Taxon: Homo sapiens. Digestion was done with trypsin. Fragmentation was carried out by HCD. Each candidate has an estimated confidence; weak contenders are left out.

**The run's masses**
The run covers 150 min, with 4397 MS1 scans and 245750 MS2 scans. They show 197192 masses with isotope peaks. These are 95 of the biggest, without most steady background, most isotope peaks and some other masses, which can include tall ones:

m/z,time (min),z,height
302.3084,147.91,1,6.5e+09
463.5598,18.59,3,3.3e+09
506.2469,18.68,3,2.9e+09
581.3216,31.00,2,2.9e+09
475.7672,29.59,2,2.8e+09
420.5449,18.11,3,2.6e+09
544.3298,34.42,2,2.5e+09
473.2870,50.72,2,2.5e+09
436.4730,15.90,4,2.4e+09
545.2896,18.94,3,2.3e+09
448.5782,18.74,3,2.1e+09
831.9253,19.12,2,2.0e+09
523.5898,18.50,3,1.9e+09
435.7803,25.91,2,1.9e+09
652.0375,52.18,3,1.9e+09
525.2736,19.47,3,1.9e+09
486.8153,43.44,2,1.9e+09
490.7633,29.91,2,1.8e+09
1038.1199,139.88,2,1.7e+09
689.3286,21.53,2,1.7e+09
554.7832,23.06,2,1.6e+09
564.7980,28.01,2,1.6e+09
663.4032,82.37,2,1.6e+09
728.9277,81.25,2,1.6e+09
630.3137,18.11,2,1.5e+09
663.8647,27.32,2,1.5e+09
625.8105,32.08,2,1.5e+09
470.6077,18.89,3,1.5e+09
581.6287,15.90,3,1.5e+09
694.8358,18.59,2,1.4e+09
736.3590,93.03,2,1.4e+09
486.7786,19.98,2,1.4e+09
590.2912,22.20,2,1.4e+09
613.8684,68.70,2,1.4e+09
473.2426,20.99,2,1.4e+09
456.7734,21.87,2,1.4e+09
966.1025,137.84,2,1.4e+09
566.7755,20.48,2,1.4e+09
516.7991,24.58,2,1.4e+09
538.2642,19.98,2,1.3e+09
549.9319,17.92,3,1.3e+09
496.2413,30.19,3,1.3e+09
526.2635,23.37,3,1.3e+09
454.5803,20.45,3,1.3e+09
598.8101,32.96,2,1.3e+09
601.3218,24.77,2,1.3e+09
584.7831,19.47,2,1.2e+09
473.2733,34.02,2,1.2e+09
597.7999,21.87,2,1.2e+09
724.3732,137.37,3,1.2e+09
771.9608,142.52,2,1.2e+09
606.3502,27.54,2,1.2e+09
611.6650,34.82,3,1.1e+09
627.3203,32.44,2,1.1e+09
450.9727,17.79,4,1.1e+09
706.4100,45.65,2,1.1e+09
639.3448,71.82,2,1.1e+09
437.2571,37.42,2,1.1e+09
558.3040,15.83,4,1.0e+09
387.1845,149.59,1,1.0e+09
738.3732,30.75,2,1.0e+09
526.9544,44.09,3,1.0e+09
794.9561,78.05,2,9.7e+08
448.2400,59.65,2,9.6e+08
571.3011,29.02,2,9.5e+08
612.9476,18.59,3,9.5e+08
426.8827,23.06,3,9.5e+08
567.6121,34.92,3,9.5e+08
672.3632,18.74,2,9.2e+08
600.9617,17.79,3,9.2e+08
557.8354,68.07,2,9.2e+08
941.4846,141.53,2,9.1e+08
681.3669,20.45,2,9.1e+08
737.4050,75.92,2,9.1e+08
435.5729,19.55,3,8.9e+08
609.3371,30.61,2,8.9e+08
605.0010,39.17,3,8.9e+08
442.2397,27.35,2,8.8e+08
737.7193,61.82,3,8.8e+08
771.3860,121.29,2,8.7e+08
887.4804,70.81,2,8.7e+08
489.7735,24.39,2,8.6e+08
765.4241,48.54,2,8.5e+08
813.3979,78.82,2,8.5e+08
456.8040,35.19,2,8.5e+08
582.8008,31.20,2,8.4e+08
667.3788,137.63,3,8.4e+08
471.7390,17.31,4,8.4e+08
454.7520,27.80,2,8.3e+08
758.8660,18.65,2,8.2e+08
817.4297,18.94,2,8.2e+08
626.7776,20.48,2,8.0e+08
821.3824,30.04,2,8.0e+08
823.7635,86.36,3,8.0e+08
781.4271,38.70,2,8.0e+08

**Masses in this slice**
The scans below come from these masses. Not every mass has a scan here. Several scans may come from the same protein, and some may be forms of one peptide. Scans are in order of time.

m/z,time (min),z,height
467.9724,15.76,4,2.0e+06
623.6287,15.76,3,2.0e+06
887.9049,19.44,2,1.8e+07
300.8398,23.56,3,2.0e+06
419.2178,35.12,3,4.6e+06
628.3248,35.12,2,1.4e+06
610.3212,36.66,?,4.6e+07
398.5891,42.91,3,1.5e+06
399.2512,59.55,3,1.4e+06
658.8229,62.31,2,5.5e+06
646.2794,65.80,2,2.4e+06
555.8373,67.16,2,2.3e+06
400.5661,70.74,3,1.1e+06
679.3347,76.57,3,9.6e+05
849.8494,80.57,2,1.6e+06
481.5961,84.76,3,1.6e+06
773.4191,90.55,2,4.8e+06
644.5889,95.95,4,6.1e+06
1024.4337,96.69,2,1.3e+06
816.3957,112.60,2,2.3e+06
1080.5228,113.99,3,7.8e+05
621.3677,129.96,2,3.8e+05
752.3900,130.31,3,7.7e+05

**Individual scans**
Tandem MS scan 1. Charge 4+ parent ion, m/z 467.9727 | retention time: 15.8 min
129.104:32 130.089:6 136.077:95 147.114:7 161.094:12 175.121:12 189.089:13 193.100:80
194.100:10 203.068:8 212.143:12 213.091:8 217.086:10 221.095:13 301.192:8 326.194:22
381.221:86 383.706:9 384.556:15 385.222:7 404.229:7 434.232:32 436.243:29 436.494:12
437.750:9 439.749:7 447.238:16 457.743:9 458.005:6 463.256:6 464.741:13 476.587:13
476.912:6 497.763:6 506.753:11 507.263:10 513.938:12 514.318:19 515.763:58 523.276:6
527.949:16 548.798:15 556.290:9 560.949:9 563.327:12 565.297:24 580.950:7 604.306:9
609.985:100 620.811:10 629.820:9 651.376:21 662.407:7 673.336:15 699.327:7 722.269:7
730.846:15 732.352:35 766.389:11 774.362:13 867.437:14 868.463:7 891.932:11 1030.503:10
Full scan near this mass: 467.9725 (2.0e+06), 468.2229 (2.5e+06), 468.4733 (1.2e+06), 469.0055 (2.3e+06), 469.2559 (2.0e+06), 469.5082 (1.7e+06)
Top candidate: GYTSDSEVYTDHGRPGK
Confidence: 0.99
Annotated peaks: 147.114 = y1; 301.192 = y3; 514.318 = y5; 651.376 = y6; 326.194 = y6^2; 766.389 = y7; 383.706 = y7^2; 867.437 = y8; 434.232 = y8^2; 1030.503 = y9; 515.763 = y9^2; 565.297 = y10^2; 629.820 = y11^2; 673.336 = y12^2; 730.846 = y13^2; 774.362 = y14^2; 221.095 = b2; 129.104 = y1-H2O; 130.089 = y1-NH3; 506.753 = y9-H2O^2; 556.290 = y10-H2O^2; 620.811 = y11-H2O^2; 722.269 = b7-H2O; 193.100 = a2; 161.094 = int(TS-CO); 189.089 = int(TS); 203.068 = int(SD); 217.086 = int(SE); 136.077 = imm(Y)

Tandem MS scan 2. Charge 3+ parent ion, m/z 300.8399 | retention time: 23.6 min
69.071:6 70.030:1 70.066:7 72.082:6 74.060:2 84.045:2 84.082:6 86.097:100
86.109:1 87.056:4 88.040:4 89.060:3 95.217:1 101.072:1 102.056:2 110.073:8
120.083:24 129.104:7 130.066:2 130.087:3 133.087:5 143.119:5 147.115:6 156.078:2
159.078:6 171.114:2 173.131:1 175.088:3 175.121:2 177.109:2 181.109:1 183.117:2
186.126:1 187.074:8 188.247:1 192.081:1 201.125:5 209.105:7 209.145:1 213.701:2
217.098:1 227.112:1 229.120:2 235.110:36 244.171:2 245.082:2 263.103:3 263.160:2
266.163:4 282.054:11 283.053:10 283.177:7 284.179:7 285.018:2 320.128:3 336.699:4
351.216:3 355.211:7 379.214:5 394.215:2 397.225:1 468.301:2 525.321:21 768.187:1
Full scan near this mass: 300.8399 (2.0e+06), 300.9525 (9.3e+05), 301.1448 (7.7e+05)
Top candidate: IDFGLAHK
Confidence: 0.50
Competing matches: IDFGIAHK 0.50
Mass alone cannot separate the I and L versions.
Annotated peaks under the best match: 147.115 = y1; 74.060 = y1^2; 284.179 = y2; 355.211 = y3; 468.301 = y4; 525.321 = y5; 263.160 = y5^2; 336.699 = y6^2; 394.215 = y7^2; 229.120 = b2; 129.104 = y1-H2O; 130.087 = y1-NH3; 266.163 = y2-H2O; 201.125 = a2; 143.119 = int(GL-CO); 171.114 = int(GL); 181.109 = int(AH-CO); 209.105 = int(AH); 320.128 = int(DFG); 379.214 = int(GLAH); 84.082 = imm(K-NH3); 86.097 = imm(L/I); 88.040 = imm(D); 110.073 = imm(H); 120.083 = imm(F)

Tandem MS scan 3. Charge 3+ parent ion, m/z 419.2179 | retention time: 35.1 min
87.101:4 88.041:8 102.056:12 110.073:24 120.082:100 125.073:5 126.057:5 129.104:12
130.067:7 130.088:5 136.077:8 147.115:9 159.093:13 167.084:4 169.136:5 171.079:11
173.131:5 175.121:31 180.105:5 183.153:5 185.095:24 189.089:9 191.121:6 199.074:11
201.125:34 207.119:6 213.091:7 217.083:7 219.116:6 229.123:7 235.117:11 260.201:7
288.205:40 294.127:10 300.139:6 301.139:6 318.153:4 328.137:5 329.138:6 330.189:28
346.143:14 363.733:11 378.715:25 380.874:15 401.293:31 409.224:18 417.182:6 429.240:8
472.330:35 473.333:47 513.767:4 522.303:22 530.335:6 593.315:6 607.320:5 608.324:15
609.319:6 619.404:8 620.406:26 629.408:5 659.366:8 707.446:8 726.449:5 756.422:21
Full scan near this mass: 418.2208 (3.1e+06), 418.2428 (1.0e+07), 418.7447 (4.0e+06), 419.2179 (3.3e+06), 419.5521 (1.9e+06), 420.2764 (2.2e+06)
Top candidate: DPWTPHLYAR
Confidence: 0.99
Annotated peaks: 175.121 = y1; 409.224 = y3; 522.303 = y4; 659.366 = y5; 330.189 = y5^2; 756.422 = y6; 378.715 = y6^2; 429.240 = y7^2; 380.874 = y9^3; 213.091 = b2; 513.767 = y8-NH3^2; 88.041 = a1; 185.095 = a2; 110.073 = imm(H); 136.077 = imm(Y); 159.093 = imm(W)

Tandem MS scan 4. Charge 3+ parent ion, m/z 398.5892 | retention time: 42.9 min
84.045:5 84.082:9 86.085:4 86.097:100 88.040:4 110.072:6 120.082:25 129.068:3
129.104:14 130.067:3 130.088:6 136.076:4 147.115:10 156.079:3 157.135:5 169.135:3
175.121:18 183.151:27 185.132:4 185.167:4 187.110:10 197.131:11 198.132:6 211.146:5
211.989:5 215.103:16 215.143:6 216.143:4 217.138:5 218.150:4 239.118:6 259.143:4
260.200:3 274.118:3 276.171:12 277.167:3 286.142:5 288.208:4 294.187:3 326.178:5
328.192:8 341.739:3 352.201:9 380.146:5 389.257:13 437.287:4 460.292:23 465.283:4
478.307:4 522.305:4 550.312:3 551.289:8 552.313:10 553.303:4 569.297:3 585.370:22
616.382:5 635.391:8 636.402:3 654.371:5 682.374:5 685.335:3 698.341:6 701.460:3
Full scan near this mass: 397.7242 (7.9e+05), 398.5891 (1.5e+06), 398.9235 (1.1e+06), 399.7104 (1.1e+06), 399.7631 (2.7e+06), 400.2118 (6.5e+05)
Top candidate: ITHLLGVALTR
Confidence: 0.99
Annotated peaks: 175.121 = y1; 276.171 = y2; 389.257 = y3; 460.292 = y4; 616.382 = y6; 215.143 = b2; 352.201 = b3; 465.283 = b4; 635.391 = b6; 259.143 = y2-NH3; 197.131 = b2-H2O; 157.135 = int(AL-CO); 185.132 = int(AL); 239.118 = int(TH); 86.097 = imm(L/I); 110.072 = imm(H)

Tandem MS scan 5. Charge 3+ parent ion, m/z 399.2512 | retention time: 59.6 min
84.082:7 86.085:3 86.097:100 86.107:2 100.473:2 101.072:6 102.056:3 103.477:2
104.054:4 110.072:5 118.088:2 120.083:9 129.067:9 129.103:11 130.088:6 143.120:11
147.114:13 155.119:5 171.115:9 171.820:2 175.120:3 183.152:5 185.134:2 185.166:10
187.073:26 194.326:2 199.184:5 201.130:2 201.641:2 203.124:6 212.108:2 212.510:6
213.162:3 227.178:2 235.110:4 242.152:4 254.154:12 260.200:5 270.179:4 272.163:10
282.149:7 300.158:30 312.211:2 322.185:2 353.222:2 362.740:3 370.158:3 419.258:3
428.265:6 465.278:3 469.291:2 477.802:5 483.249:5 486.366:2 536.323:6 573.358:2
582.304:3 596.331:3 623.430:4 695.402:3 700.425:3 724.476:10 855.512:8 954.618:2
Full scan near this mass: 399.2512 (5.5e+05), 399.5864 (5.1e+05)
Top candidate: AGLVMTHLILK
Confidence: 0.99
Annotated peaks: 147.114 = y1; 260.200 = y2; 486.366 = y4; 623.430 = y5; 724.476 = y6; 362.740 = y6^2; 855.512 = y7; 428.265 = y7^2; 477.802 = y8^2; 129.067 = b2; 242.152 = b3; 129.103 = y1-H2O; 130.088 = y1-NH3; 419.258 = y7-H2O^2; 469.291 = y8-NH3^2; 101.072 = a2; 143.120 = int(GL-CO); 171.115 = int(GL); 185.166 = int(LV-CO); 199.184 = int(LI-CO); 213.162 = int(LV); 227.178 = int(LI); 370.158 = int(MTH); 84.082 = imm(K-NH3); 86.097 = imm(L/I); 104.054 = imm(M); 110.072 = imm(H)

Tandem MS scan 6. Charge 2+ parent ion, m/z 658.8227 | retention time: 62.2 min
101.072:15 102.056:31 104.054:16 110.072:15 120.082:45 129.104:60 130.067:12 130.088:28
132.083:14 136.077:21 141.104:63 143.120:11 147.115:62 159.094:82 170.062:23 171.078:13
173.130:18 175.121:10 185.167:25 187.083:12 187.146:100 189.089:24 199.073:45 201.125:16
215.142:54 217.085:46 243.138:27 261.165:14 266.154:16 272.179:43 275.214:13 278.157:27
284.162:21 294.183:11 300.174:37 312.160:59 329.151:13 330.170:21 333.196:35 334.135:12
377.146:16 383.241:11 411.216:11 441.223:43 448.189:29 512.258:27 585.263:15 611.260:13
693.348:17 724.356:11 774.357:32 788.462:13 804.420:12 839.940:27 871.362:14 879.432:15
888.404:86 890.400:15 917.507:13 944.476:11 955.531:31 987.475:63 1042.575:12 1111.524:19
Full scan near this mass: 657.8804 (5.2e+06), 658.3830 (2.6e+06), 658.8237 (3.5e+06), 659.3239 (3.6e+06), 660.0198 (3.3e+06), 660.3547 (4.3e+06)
Top candidate: ESIVNDFAYMK
Confidence: 0.99
Annotated peaks: 147.115 = y1; 278.157 = y2; 441.223 = y3; 512.258 = y4; 774.357 = y6; 888.404 = y7; 987.475 = y8; 217.085 = b2; 330.170 = b3; 129.104 = y1-H2O; 130.088 = y1-NH3; 199.073 = b2-H2O; 312.160 = b3-H2O; 102.056 = a1; 189.089 = a2; 329.151 = int(VND); 448.189 = int(NDFA); 104.054 = imm(M); 120.082 = imm(F); 136.077 = imm(Y)

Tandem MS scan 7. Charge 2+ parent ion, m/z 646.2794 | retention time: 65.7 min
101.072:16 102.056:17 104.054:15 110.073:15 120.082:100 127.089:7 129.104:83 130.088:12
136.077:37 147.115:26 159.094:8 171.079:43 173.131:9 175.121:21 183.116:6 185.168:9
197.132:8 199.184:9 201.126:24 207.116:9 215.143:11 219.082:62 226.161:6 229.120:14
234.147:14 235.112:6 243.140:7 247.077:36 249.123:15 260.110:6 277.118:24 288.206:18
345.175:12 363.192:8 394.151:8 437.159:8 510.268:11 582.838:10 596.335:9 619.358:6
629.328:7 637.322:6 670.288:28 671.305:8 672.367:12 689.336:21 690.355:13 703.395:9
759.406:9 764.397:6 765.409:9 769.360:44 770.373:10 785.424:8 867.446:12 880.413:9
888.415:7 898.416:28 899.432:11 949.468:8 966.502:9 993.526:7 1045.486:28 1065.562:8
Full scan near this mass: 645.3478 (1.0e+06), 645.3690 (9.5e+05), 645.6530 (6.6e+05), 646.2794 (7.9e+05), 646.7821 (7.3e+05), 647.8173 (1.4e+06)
Top candidate: DMFEVC(+57.02)FESK
Confidence: 0.99
Annotated peaks: 147.115 = y1; 234.147 = y2; 363.192 = y3; 510.268 = y4; 670.288 = y5; 769.360 = y6; 898.416 = y7; 1045.486 = y8; 247.077 = b2; 394.151 = b3; 129.104 = y1-H2O; 130.088 = y1-NH3; 345.175 = y3-H2O; 880.413 = y7-H2O; 219.082 = a2; 102.056 = imm(E); 104.054 = imm(M); 120.082 = imm(F)

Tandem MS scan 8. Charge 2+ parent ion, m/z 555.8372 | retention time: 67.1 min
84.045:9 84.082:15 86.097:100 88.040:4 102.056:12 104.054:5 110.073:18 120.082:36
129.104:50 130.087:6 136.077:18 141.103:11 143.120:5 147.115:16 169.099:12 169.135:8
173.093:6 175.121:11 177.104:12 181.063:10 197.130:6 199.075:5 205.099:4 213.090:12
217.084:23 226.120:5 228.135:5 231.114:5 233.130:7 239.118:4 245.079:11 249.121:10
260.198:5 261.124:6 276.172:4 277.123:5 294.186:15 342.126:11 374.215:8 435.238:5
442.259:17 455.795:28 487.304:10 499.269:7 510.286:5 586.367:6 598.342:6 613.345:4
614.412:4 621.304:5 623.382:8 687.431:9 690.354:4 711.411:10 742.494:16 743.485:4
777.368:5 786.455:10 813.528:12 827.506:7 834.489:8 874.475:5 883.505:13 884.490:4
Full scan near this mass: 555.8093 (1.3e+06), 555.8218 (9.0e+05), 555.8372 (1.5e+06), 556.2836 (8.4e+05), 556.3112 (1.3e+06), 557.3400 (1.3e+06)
Top candidate: EAPAGALAAVLK
Confidence: 0.99
Annotated peaks: 147.115 = y1; 260.198 = y2; 742.494 = y8; 813.528 = y9; 455.795 = y10^2; 129.104 = y1-H2O; 130.087 = y1-NH3; 102.056 = a1; 173.093 = a2; 226.120 = int(PAG); 84.045 = imm(E-H2O); 84.082 = imm(K-NH3); 86.097 = imm(L/I)

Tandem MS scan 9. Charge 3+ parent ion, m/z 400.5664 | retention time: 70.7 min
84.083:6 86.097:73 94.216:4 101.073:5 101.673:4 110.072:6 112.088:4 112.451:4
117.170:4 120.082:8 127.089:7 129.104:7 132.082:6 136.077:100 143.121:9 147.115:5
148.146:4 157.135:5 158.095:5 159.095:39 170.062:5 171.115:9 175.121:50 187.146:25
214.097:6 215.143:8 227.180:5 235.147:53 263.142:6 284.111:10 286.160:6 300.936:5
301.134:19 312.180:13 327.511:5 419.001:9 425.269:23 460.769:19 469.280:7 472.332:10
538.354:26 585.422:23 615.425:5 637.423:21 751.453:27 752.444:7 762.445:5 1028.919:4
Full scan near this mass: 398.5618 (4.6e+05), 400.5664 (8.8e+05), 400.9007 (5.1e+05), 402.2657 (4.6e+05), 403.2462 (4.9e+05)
Top candidate: YVWNVLLHR
Confidence: 0.99
Annotated peaks: 175.121 = y1; 312.180 = y2; 425.269 = y3; 538.354 = y4; 637.423 = y5; 751.453 = y6; 469.280 = y7^2; 263.142 = b2; 158.095 = y1-NH3; 460.769 = y7-NH3^2; 235.147 = a2; 227.180 = int(LL); 286.160 = int(VW); 301.134 = int(WN); 86.097 = imm(L/I); 110.072 = imm(H); 112.088 = imm(R-NH3); 136.077 = imm(Y); 159.095 = imm(W)

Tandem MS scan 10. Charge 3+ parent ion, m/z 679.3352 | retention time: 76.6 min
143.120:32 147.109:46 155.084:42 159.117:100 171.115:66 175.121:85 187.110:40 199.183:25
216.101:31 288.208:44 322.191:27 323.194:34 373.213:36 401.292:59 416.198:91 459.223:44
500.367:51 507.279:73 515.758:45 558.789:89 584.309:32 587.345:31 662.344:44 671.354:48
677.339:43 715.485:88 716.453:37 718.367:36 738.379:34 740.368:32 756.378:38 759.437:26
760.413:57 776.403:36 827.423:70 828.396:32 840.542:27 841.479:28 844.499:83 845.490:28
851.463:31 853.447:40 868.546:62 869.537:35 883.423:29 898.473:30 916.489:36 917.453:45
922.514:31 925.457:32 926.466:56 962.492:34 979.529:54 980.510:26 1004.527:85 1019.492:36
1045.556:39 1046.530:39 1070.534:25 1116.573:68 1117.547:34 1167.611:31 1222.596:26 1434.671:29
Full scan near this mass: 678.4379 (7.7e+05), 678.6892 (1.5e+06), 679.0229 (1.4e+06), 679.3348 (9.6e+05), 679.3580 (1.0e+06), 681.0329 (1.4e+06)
Top candidate: SVPGFNPDSMC(+57.02)ESQVIIR
Confidence: 0.90
Annotated peaks: 175.121 = y1; 288.208 = y2; 401.292 = y3; 500.367 = y4; 844.499 = y7; 1004.527 = y8; 1222.596 = y10; 1434.671 = y12; 187.110 = b2; 1117.547 = y9-H2O; 159.117 = a2

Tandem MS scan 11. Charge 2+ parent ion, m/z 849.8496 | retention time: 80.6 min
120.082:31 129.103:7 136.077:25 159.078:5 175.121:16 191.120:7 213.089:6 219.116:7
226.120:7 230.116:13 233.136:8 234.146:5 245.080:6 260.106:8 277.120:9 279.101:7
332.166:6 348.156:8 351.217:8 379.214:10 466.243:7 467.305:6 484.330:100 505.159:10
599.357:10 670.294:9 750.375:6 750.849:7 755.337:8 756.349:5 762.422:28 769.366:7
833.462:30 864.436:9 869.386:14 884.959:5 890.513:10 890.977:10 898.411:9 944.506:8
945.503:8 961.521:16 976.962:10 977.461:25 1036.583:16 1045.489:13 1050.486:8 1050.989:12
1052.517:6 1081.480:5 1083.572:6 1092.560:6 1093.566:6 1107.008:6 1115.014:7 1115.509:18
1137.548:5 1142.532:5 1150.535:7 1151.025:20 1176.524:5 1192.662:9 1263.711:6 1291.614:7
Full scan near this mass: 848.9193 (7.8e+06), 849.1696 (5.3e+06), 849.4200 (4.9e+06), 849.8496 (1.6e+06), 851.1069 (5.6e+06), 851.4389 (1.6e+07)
Against scan 7, this peptide measures about 407.14 Da heavier. Recurring here: scan 7's y2, y5, y6, y7 and y8.
Top candidate: EDYDMFEVC(+57.02)FESK
Confidence: 0.90
Annotated peaks: 234.146 = y2; 670.294 = y5; 769.366 = y6; 898.411 = y7; 1045.489 = y8; 1176.524 = y9; 245.080 = b2; 129.103 = y1-H2O; 505.159 = b4-H2O; 120.082 = imm(F); 136.077 = imm(Y)

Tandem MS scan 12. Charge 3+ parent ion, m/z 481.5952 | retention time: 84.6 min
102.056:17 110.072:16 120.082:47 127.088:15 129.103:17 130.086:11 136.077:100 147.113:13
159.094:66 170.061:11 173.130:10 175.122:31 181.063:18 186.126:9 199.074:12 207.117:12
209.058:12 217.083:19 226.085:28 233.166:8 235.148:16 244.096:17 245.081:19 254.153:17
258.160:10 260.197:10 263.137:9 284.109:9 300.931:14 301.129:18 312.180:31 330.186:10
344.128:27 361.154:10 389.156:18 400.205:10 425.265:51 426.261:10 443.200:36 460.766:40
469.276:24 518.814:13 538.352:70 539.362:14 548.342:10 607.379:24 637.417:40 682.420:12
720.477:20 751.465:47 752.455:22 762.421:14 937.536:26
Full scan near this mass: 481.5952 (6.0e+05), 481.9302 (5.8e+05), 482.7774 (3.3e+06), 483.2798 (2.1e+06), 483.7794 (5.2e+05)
Against scan 9, the neutral mass is about 243.09 Da heavier. Shared peaks include that scan's y1, y2, y3, y4, y5, y6 and y7^2.
Top candidate: ENYVWNVLLHR
Confidence: 0.99
Annotated peaks: 175.122 = y1; 312.180 = y2; 425.265 = y3; 538.352 = y4; 637.417 = y5; 751.465 = y6; 937.536 = y7; 469.276 = y7^2; 518.814 = y8^2; 244.096 = b2; 460.766 = y7-NH3^2; 226.085 = b2-H2O; 389.156 = b3-H2O; 102.056 = a1; 400.205 = int(VWN); 110.072 = imm(H); 136.077 = imm(Y); 159.094 = imm(W)

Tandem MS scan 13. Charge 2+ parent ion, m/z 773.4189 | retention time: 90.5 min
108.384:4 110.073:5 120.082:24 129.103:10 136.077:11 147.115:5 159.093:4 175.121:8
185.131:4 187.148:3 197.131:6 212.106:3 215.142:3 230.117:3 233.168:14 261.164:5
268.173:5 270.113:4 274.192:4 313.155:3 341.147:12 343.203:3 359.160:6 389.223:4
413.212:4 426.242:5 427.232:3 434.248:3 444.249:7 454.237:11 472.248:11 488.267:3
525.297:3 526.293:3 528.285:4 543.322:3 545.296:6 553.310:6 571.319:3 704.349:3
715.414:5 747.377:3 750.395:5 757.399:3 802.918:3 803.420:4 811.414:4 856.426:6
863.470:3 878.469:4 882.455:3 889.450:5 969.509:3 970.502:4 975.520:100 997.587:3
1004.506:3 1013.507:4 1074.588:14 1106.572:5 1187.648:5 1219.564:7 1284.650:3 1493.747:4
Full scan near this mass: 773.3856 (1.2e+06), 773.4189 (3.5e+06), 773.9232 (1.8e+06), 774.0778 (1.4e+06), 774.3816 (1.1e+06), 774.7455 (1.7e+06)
Top candidate: EGTALVPYGLPC(+57.02)IR
Confidence: 0.90
Annotated peaks: 175.121 = y1; 545.296 = y4; 715.414 = y6; 878.469 = y7; 975.520 = y8; 488.267 = y8^2; 1074.588 = y9; 1187.648 = y10; 359.160 = b4; 472.248 = b5; 571.319 = b6; 270.113 = b3-H2O; 341.147 = b4-H2O; 454.237 = b5-H2O; 553.310 = b6-H2O; 185.131 = int(AL); 197.131 = int(VP); 212.106 = int(GTA-H2O); 230.117 = int(GTA); 343.203 = int(GTAL); 528.285 = int(PYGLP); 136.077 = imm(Y)
Probably mixed in: LTAASVGVQGSGWGWLGFNKER, 3+, precursor 774.08. Ions: 215.142 = b2; 444.249 = b5; 543.322 = b6; 750.395 = y6; 1493.747 = y13

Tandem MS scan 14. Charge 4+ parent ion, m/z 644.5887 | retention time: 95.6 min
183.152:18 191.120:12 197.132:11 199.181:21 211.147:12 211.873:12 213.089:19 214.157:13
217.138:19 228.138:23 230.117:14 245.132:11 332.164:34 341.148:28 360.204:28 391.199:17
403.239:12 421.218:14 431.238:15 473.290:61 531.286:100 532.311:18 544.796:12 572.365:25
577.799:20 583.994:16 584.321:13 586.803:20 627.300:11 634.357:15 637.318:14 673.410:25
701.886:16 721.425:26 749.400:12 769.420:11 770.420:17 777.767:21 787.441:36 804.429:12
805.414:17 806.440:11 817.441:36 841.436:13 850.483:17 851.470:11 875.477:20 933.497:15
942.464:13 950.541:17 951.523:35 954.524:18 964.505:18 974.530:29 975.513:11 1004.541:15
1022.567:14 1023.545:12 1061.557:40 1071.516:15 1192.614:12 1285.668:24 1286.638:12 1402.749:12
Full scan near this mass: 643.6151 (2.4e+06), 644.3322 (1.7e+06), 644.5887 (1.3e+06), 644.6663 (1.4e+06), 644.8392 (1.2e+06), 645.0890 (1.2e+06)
Top candidate: not identified

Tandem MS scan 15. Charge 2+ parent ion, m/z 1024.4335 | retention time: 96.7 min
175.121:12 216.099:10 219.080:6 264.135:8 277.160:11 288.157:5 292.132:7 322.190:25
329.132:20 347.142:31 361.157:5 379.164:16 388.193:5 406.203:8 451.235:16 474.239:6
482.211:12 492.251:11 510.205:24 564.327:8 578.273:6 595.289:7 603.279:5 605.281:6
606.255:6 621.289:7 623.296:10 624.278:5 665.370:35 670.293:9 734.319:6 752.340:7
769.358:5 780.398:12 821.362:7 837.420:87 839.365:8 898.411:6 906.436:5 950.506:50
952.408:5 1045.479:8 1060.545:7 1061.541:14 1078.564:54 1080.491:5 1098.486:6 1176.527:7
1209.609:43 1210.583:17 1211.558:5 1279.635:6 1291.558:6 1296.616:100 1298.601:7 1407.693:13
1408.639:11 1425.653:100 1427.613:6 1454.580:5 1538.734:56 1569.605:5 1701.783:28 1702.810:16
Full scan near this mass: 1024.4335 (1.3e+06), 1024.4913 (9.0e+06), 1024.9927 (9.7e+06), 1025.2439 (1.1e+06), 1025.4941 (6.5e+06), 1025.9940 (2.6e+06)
Relative to scan 11, this peptide measures about 349.17 Da heavier. Recurring here: scan 11's y5, y6, y7, y8 and y9.
Top candidate: FTTEDYDMFEVC(+57.02)FESK
Confidence: 0.90
Annotated peaks: 670.293 = y5; 769.358 = y6; 898.411 = y7; 1045.479 = y8; 1176.527 = y9; 1291.558 = y10; 1454.580 = y11; 1569.605 = y12; 492.251 = y4-H2O; 752.340 = y6-NH3

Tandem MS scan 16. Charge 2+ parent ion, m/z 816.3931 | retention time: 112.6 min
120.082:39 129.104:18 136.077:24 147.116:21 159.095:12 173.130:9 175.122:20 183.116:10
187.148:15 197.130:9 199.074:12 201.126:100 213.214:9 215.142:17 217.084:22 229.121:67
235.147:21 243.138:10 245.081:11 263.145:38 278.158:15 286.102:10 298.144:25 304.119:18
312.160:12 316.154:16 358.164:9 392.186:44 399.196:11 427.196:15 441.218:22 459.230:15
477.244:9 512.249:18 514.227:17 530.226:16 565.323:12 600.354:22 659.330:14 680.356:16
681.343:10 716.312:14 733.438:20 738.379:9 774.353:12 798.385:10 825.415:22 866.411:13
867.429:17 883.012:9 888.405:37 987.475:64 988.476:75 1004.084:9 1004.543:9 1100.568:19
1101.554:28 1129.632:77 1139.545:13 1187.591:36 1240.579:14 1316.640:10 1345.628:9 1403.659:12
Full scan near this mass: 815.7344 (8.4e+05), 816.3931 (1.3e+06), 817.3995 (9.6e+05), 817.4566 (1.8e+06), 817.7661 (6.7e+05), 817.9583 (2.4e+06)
Compared with scan 6, the neutral mass is about 315.14 Da heavier. The peaks in common include that scan's y1, y2, y3, y4, y6, y7 and y8.
Top candidate: DLSESIVNDFAYMK
Confidence: 0.99
Annotated peaks: 147.116 = y1; 278.158 = y2; 441.218 = y3; 512.249 = y4; 659.330 = y5; 774.353 = y6; 888.405 = y7; 987.475 = y8; 1100.568 = y9; 1187.591 = y10; 1316.640 = y11; 1403.659 = y12; 229.121 = b2; 316.154 = b3; 129.104 = y1-H2O; 298.144 = b3-H2O; 427.196 = b4-H2O; 514.227 = b5-H2O; 201.126 = a2; 304.119 = int(SES); 120.082 = imm(F); 136.077 = imm(Y); 988.476 = y8 M+1

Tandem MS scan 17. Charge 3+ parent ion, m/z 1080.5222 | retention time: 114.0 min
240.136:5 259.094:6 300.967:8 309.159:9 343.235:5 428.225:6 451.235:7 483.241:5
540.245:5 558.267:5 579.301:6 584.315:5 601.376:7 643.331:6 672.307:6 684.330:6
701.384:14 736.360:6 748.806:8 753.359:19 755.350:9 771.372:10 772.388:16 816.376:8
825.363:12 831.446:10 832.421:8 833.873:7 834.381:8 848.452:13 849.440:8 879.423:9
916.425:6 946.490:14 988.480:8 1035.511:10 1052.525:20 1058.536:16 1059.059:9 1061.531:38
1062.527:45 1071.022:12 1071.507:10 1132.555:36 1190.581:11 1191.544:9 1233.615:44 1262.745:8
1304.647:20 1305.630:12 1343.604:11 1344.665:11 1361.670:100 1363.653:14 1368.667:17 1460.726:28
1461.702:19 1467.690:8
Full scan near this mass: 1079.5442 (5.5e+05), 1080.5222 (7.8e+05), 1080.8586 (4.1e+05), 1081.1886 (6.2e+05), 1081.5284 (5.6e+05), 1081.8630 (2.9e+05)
Top candidate: EKNTSSETTMEEELGLVGATADDTEAELIR
Confidence: 0.90
Annotated peaks: 601.376 = y5; 831.446 = y7; 946.490 = y8; 1061.531 = y9; 1132.555 = y10; 1233.615 = y11; 1304.647 = y12; 1361.670 = y13; 1460.726 = y14; 748.806 = b13^2; 833.873 = b15^2; 558.267 = y10-NH3^2; 1344.665 = y13-NH3; 240.136 = b2-H2O; 825.363 = b15-NH3^2; 1467.690 = b28-H2O^2; 259.094 = int(EE); 834.381 = b15^2 M+1; 1062.527 = y9 M+1

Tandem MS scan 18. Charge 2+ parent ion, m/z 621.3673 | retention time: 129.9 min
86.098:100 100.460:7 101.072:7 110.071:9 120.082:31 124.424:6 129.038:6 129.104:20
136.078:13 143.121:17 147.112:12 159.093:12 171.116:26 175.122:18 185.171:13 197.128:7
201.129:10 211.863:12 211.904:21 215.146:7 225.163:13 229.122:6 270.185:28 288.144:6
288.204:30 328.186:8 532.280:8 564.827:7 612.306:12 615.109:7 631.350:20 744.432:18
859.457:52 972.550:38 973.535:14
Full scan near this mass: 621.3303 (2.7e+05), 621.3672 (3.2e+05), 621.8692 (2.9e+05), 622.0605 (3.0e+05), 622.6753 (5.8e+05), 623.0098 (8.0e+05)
Top candidate: GLVLDIVEDLR
Confidence: 0.99
Annotated peaks: 175.122 = y1; 288.204 = y2; 532.280 = y4; 631.350 = y5; 744.432 = y6; 859.457 = y7; 972.550 = y8; 171.116 = b2; 270.185 = b3; 143.121 = a2; 229.122 = int(LD); 86.098 = imm(L/I)

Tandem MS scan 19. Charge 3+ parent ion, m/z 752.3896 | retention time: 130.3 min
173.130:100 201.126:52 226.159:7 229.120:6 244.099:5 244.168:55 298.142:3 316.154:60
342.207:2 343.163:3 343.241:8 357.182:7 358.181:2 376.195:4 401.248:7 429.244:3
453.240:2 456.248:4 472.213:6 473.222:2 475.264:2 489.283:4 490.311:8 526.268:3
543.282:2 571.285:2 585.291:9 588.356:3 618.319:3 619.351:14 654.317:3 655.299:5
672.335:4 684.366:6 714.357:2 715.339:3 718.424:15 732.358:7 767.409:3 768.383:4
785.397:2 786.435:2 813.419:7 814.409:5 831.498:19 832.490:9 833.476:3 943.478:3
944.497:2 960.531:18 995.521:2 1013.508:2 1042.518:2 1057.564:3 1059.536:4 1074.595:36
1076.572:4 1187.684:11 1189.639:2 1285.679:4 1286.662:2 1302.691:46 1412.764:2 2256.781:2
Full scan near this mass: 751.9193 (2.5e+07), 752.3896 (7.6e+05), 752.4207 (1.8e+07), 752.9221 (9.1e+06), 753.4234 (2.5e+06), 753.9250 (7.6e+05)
Top candidate: EARVC(+57.02)VIC(+57.02)HSVLM(+15.99)NVAQPR
Confidence: 0.90
Annotated peaks: 684.366 = y6; 944.497 = y8; 714.357 = y12^2; 357.182 = b3; 456.248 = b4; 715.339 = b6; 358.181 = b6^2; 767.409 = y7-CH4SO

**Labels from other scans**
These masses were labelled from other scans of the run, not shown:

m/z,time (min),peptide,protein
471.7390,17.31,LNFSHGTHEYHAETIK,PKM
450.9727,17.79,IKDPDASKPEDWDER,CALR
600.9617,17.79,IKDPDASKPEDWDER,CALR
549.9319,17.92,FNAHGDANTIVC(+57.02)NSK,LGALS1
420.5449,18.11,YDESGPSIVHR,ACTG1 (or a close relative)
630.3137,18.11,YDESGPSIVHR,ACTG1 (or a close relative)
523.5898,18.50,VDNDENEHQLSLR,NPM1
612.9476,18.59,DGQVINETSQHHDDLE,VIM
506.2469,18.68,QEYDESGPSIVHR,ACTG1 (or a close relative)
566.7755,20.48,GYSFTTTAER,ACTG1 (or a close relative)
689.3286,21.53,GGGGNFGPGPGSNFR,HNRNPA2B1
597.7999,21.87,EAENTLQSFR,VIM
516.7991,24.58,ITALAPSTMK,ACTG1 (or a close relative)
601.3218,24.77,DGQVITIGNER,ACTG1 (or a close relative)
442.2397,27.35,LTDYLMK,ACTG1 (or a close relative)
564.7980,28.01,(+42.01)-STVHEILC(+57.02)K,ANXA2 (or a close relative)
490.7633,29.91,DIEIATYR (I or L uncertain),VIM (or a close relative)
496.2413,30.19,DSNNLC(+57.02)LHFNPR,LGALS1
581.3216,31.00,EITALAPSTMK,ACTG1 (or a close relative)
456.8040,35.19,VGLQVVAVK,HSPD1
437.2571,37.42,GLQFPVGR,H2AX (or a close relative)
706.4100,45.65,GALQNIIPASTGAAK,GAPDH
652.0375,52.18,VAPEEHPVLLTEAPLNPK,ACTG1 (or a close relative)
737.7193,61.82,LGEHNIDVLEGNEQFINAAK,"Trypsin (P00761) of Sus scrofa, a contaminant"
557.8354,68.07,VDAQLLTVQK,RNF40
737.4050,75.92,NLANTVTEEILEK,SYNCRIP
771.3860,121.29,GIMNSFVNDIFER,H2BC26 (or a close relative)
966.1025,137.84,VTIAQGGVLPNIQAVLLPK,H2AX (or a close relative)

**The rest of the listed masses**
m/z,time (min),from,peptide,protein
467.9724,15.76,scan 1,GYTSDSEVYTDHGRPGK,GBF1
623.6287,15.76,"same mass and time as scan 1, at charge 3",GYTSDSEVYTDHGRPGK,GBF1
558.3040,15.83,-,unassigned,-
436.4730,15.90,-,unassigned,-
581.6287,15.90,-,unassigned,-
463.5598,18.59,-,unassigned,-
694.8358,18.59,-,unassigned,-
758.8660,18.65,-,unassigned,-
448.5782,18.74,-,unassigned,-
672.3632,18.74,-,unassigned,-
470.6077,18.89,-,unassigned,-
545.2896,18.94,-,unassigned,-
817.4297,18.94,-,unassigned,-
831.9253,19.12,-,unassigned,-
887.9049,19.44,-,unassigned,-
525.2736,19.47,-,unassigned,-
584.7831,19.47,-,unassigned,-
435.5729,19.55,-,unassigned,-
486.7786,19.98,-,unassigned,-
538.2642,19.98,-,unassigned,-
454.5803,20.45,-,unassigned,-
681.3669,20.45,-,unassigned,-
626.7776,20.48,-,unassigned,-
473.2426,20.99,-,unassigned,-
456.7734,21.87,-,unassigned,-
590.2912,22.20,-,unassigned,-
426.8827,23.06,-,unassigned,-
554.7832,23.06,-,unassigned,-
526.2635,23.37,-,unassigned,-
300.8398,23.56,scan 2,IDFGLAHK (I or L uncertain),DAPK1 (or a close relative)
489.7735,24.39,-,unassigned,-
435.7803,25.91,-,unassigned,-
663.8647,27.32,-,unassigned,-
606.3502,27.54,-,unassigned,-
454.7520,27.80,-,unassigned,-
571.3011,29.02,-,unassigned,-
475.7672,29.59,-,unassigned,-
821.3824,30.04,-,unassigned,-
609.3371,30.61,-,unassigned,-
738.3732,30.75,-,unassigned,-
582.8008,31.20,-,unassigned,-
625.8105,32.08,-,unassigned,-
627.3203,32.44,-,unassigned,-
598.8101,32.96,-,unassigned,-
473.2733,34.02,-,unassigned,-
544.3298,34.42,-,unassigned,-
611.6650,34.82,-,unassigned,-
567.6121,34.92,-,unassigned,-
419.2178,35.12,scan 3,DPWTPHLYAR,NCAPD2
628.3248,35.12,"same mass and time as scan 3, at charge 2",DPWTPHLYAR,NCAPD2
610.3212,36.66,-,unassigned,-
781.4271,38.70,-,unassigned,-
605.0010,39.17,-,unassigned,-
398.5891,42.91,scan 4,ITHLLGVALTR,NCAPD2
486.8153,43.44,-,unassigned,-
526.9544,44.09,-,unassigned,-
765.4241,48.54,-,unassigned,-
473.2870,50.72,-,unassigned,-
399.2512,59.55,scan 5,AGLVMTHLILK,NCAPD2
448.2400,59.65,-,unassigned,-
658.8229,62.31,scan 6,ESIVNDFAYMK,TMED10
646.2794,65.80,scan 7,DMFEVC(+57.02)FESK,TMED10
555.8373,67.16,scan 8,EAPAGALAAVLK,DHPS
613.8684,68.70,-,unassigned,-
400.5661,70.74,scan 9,YVWNVLLHR,GBF1
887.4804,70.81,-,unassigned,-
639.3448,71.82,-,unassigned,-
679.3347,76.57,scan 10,SVPGFNPDSMC(+57.02)ESQVIIR,POLR1A
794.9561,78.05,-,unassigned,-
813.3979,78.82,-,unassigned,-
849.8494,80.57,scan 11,EDYDMFEVC(+57.02)FESK,TMED10
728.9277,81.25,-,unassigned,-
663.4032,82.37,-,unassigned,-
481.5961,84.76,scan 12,ENYVWNVLLHR,GBF1
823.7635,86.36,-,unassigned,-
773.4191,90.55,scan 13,EGTALVPYGLPC(+57.02)IR,GBF1
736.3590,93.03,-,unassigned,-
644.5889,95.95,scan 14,unassigned,-
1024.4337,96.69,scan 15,FTTEDYDMFEVC(+57.02)FESK,TMED10
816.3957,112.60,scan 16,DLSESIVNDFAYMK,TMED10
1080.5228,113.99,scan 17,EKNTSSETTMEEELGLVGATADDTEAELIR,NCAPD2
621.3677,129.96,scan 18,GLVLDIVEDLR,DHPS
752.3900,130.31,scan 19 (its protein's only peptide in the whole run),EARVC(+57.02)VIC(+57.02)HSVLM(+15.99)NVAQPR,ZFYVE9 (rests on one peptide)
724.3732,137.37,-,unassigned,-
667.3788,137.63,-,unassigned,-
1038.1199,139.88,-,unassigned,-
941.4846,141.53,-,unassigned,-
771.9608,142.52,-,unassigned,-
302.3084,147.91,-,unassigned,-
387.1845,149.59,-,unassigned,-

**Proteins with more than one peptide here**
- Scans 1, 9, 12 and 13: 4 peptides of Golgi-specific brefeldin A-resistance guanine nucleotide exchange factor 1 (GBF1, Q92538). These scans cover residues 393-406, 897-907 and 1316-1332 of its 1860 residues.
- Scans 3, 4, 5 and 17: 4 peptides of Condensin complex subunit 1 (NCAPD2, Q15021). These scans cover residues 223-233, 968-997, 1091-1100 and 1112-1122 of its 1401 residues.
- Scans 6, 7, 11, 15 and 16: 5 peptides of Transmembrane emp24 domain-containing protein 10 (TMED10, P49755). These scans cover residues 97-112 and 156-169 of its 219 residues.
- Scans 8 and 18: 2 peptides of Deoxyhypusine synthase (DHPS, P49366). These scans cover residues 8-19 and 254-264 of its 369 residues.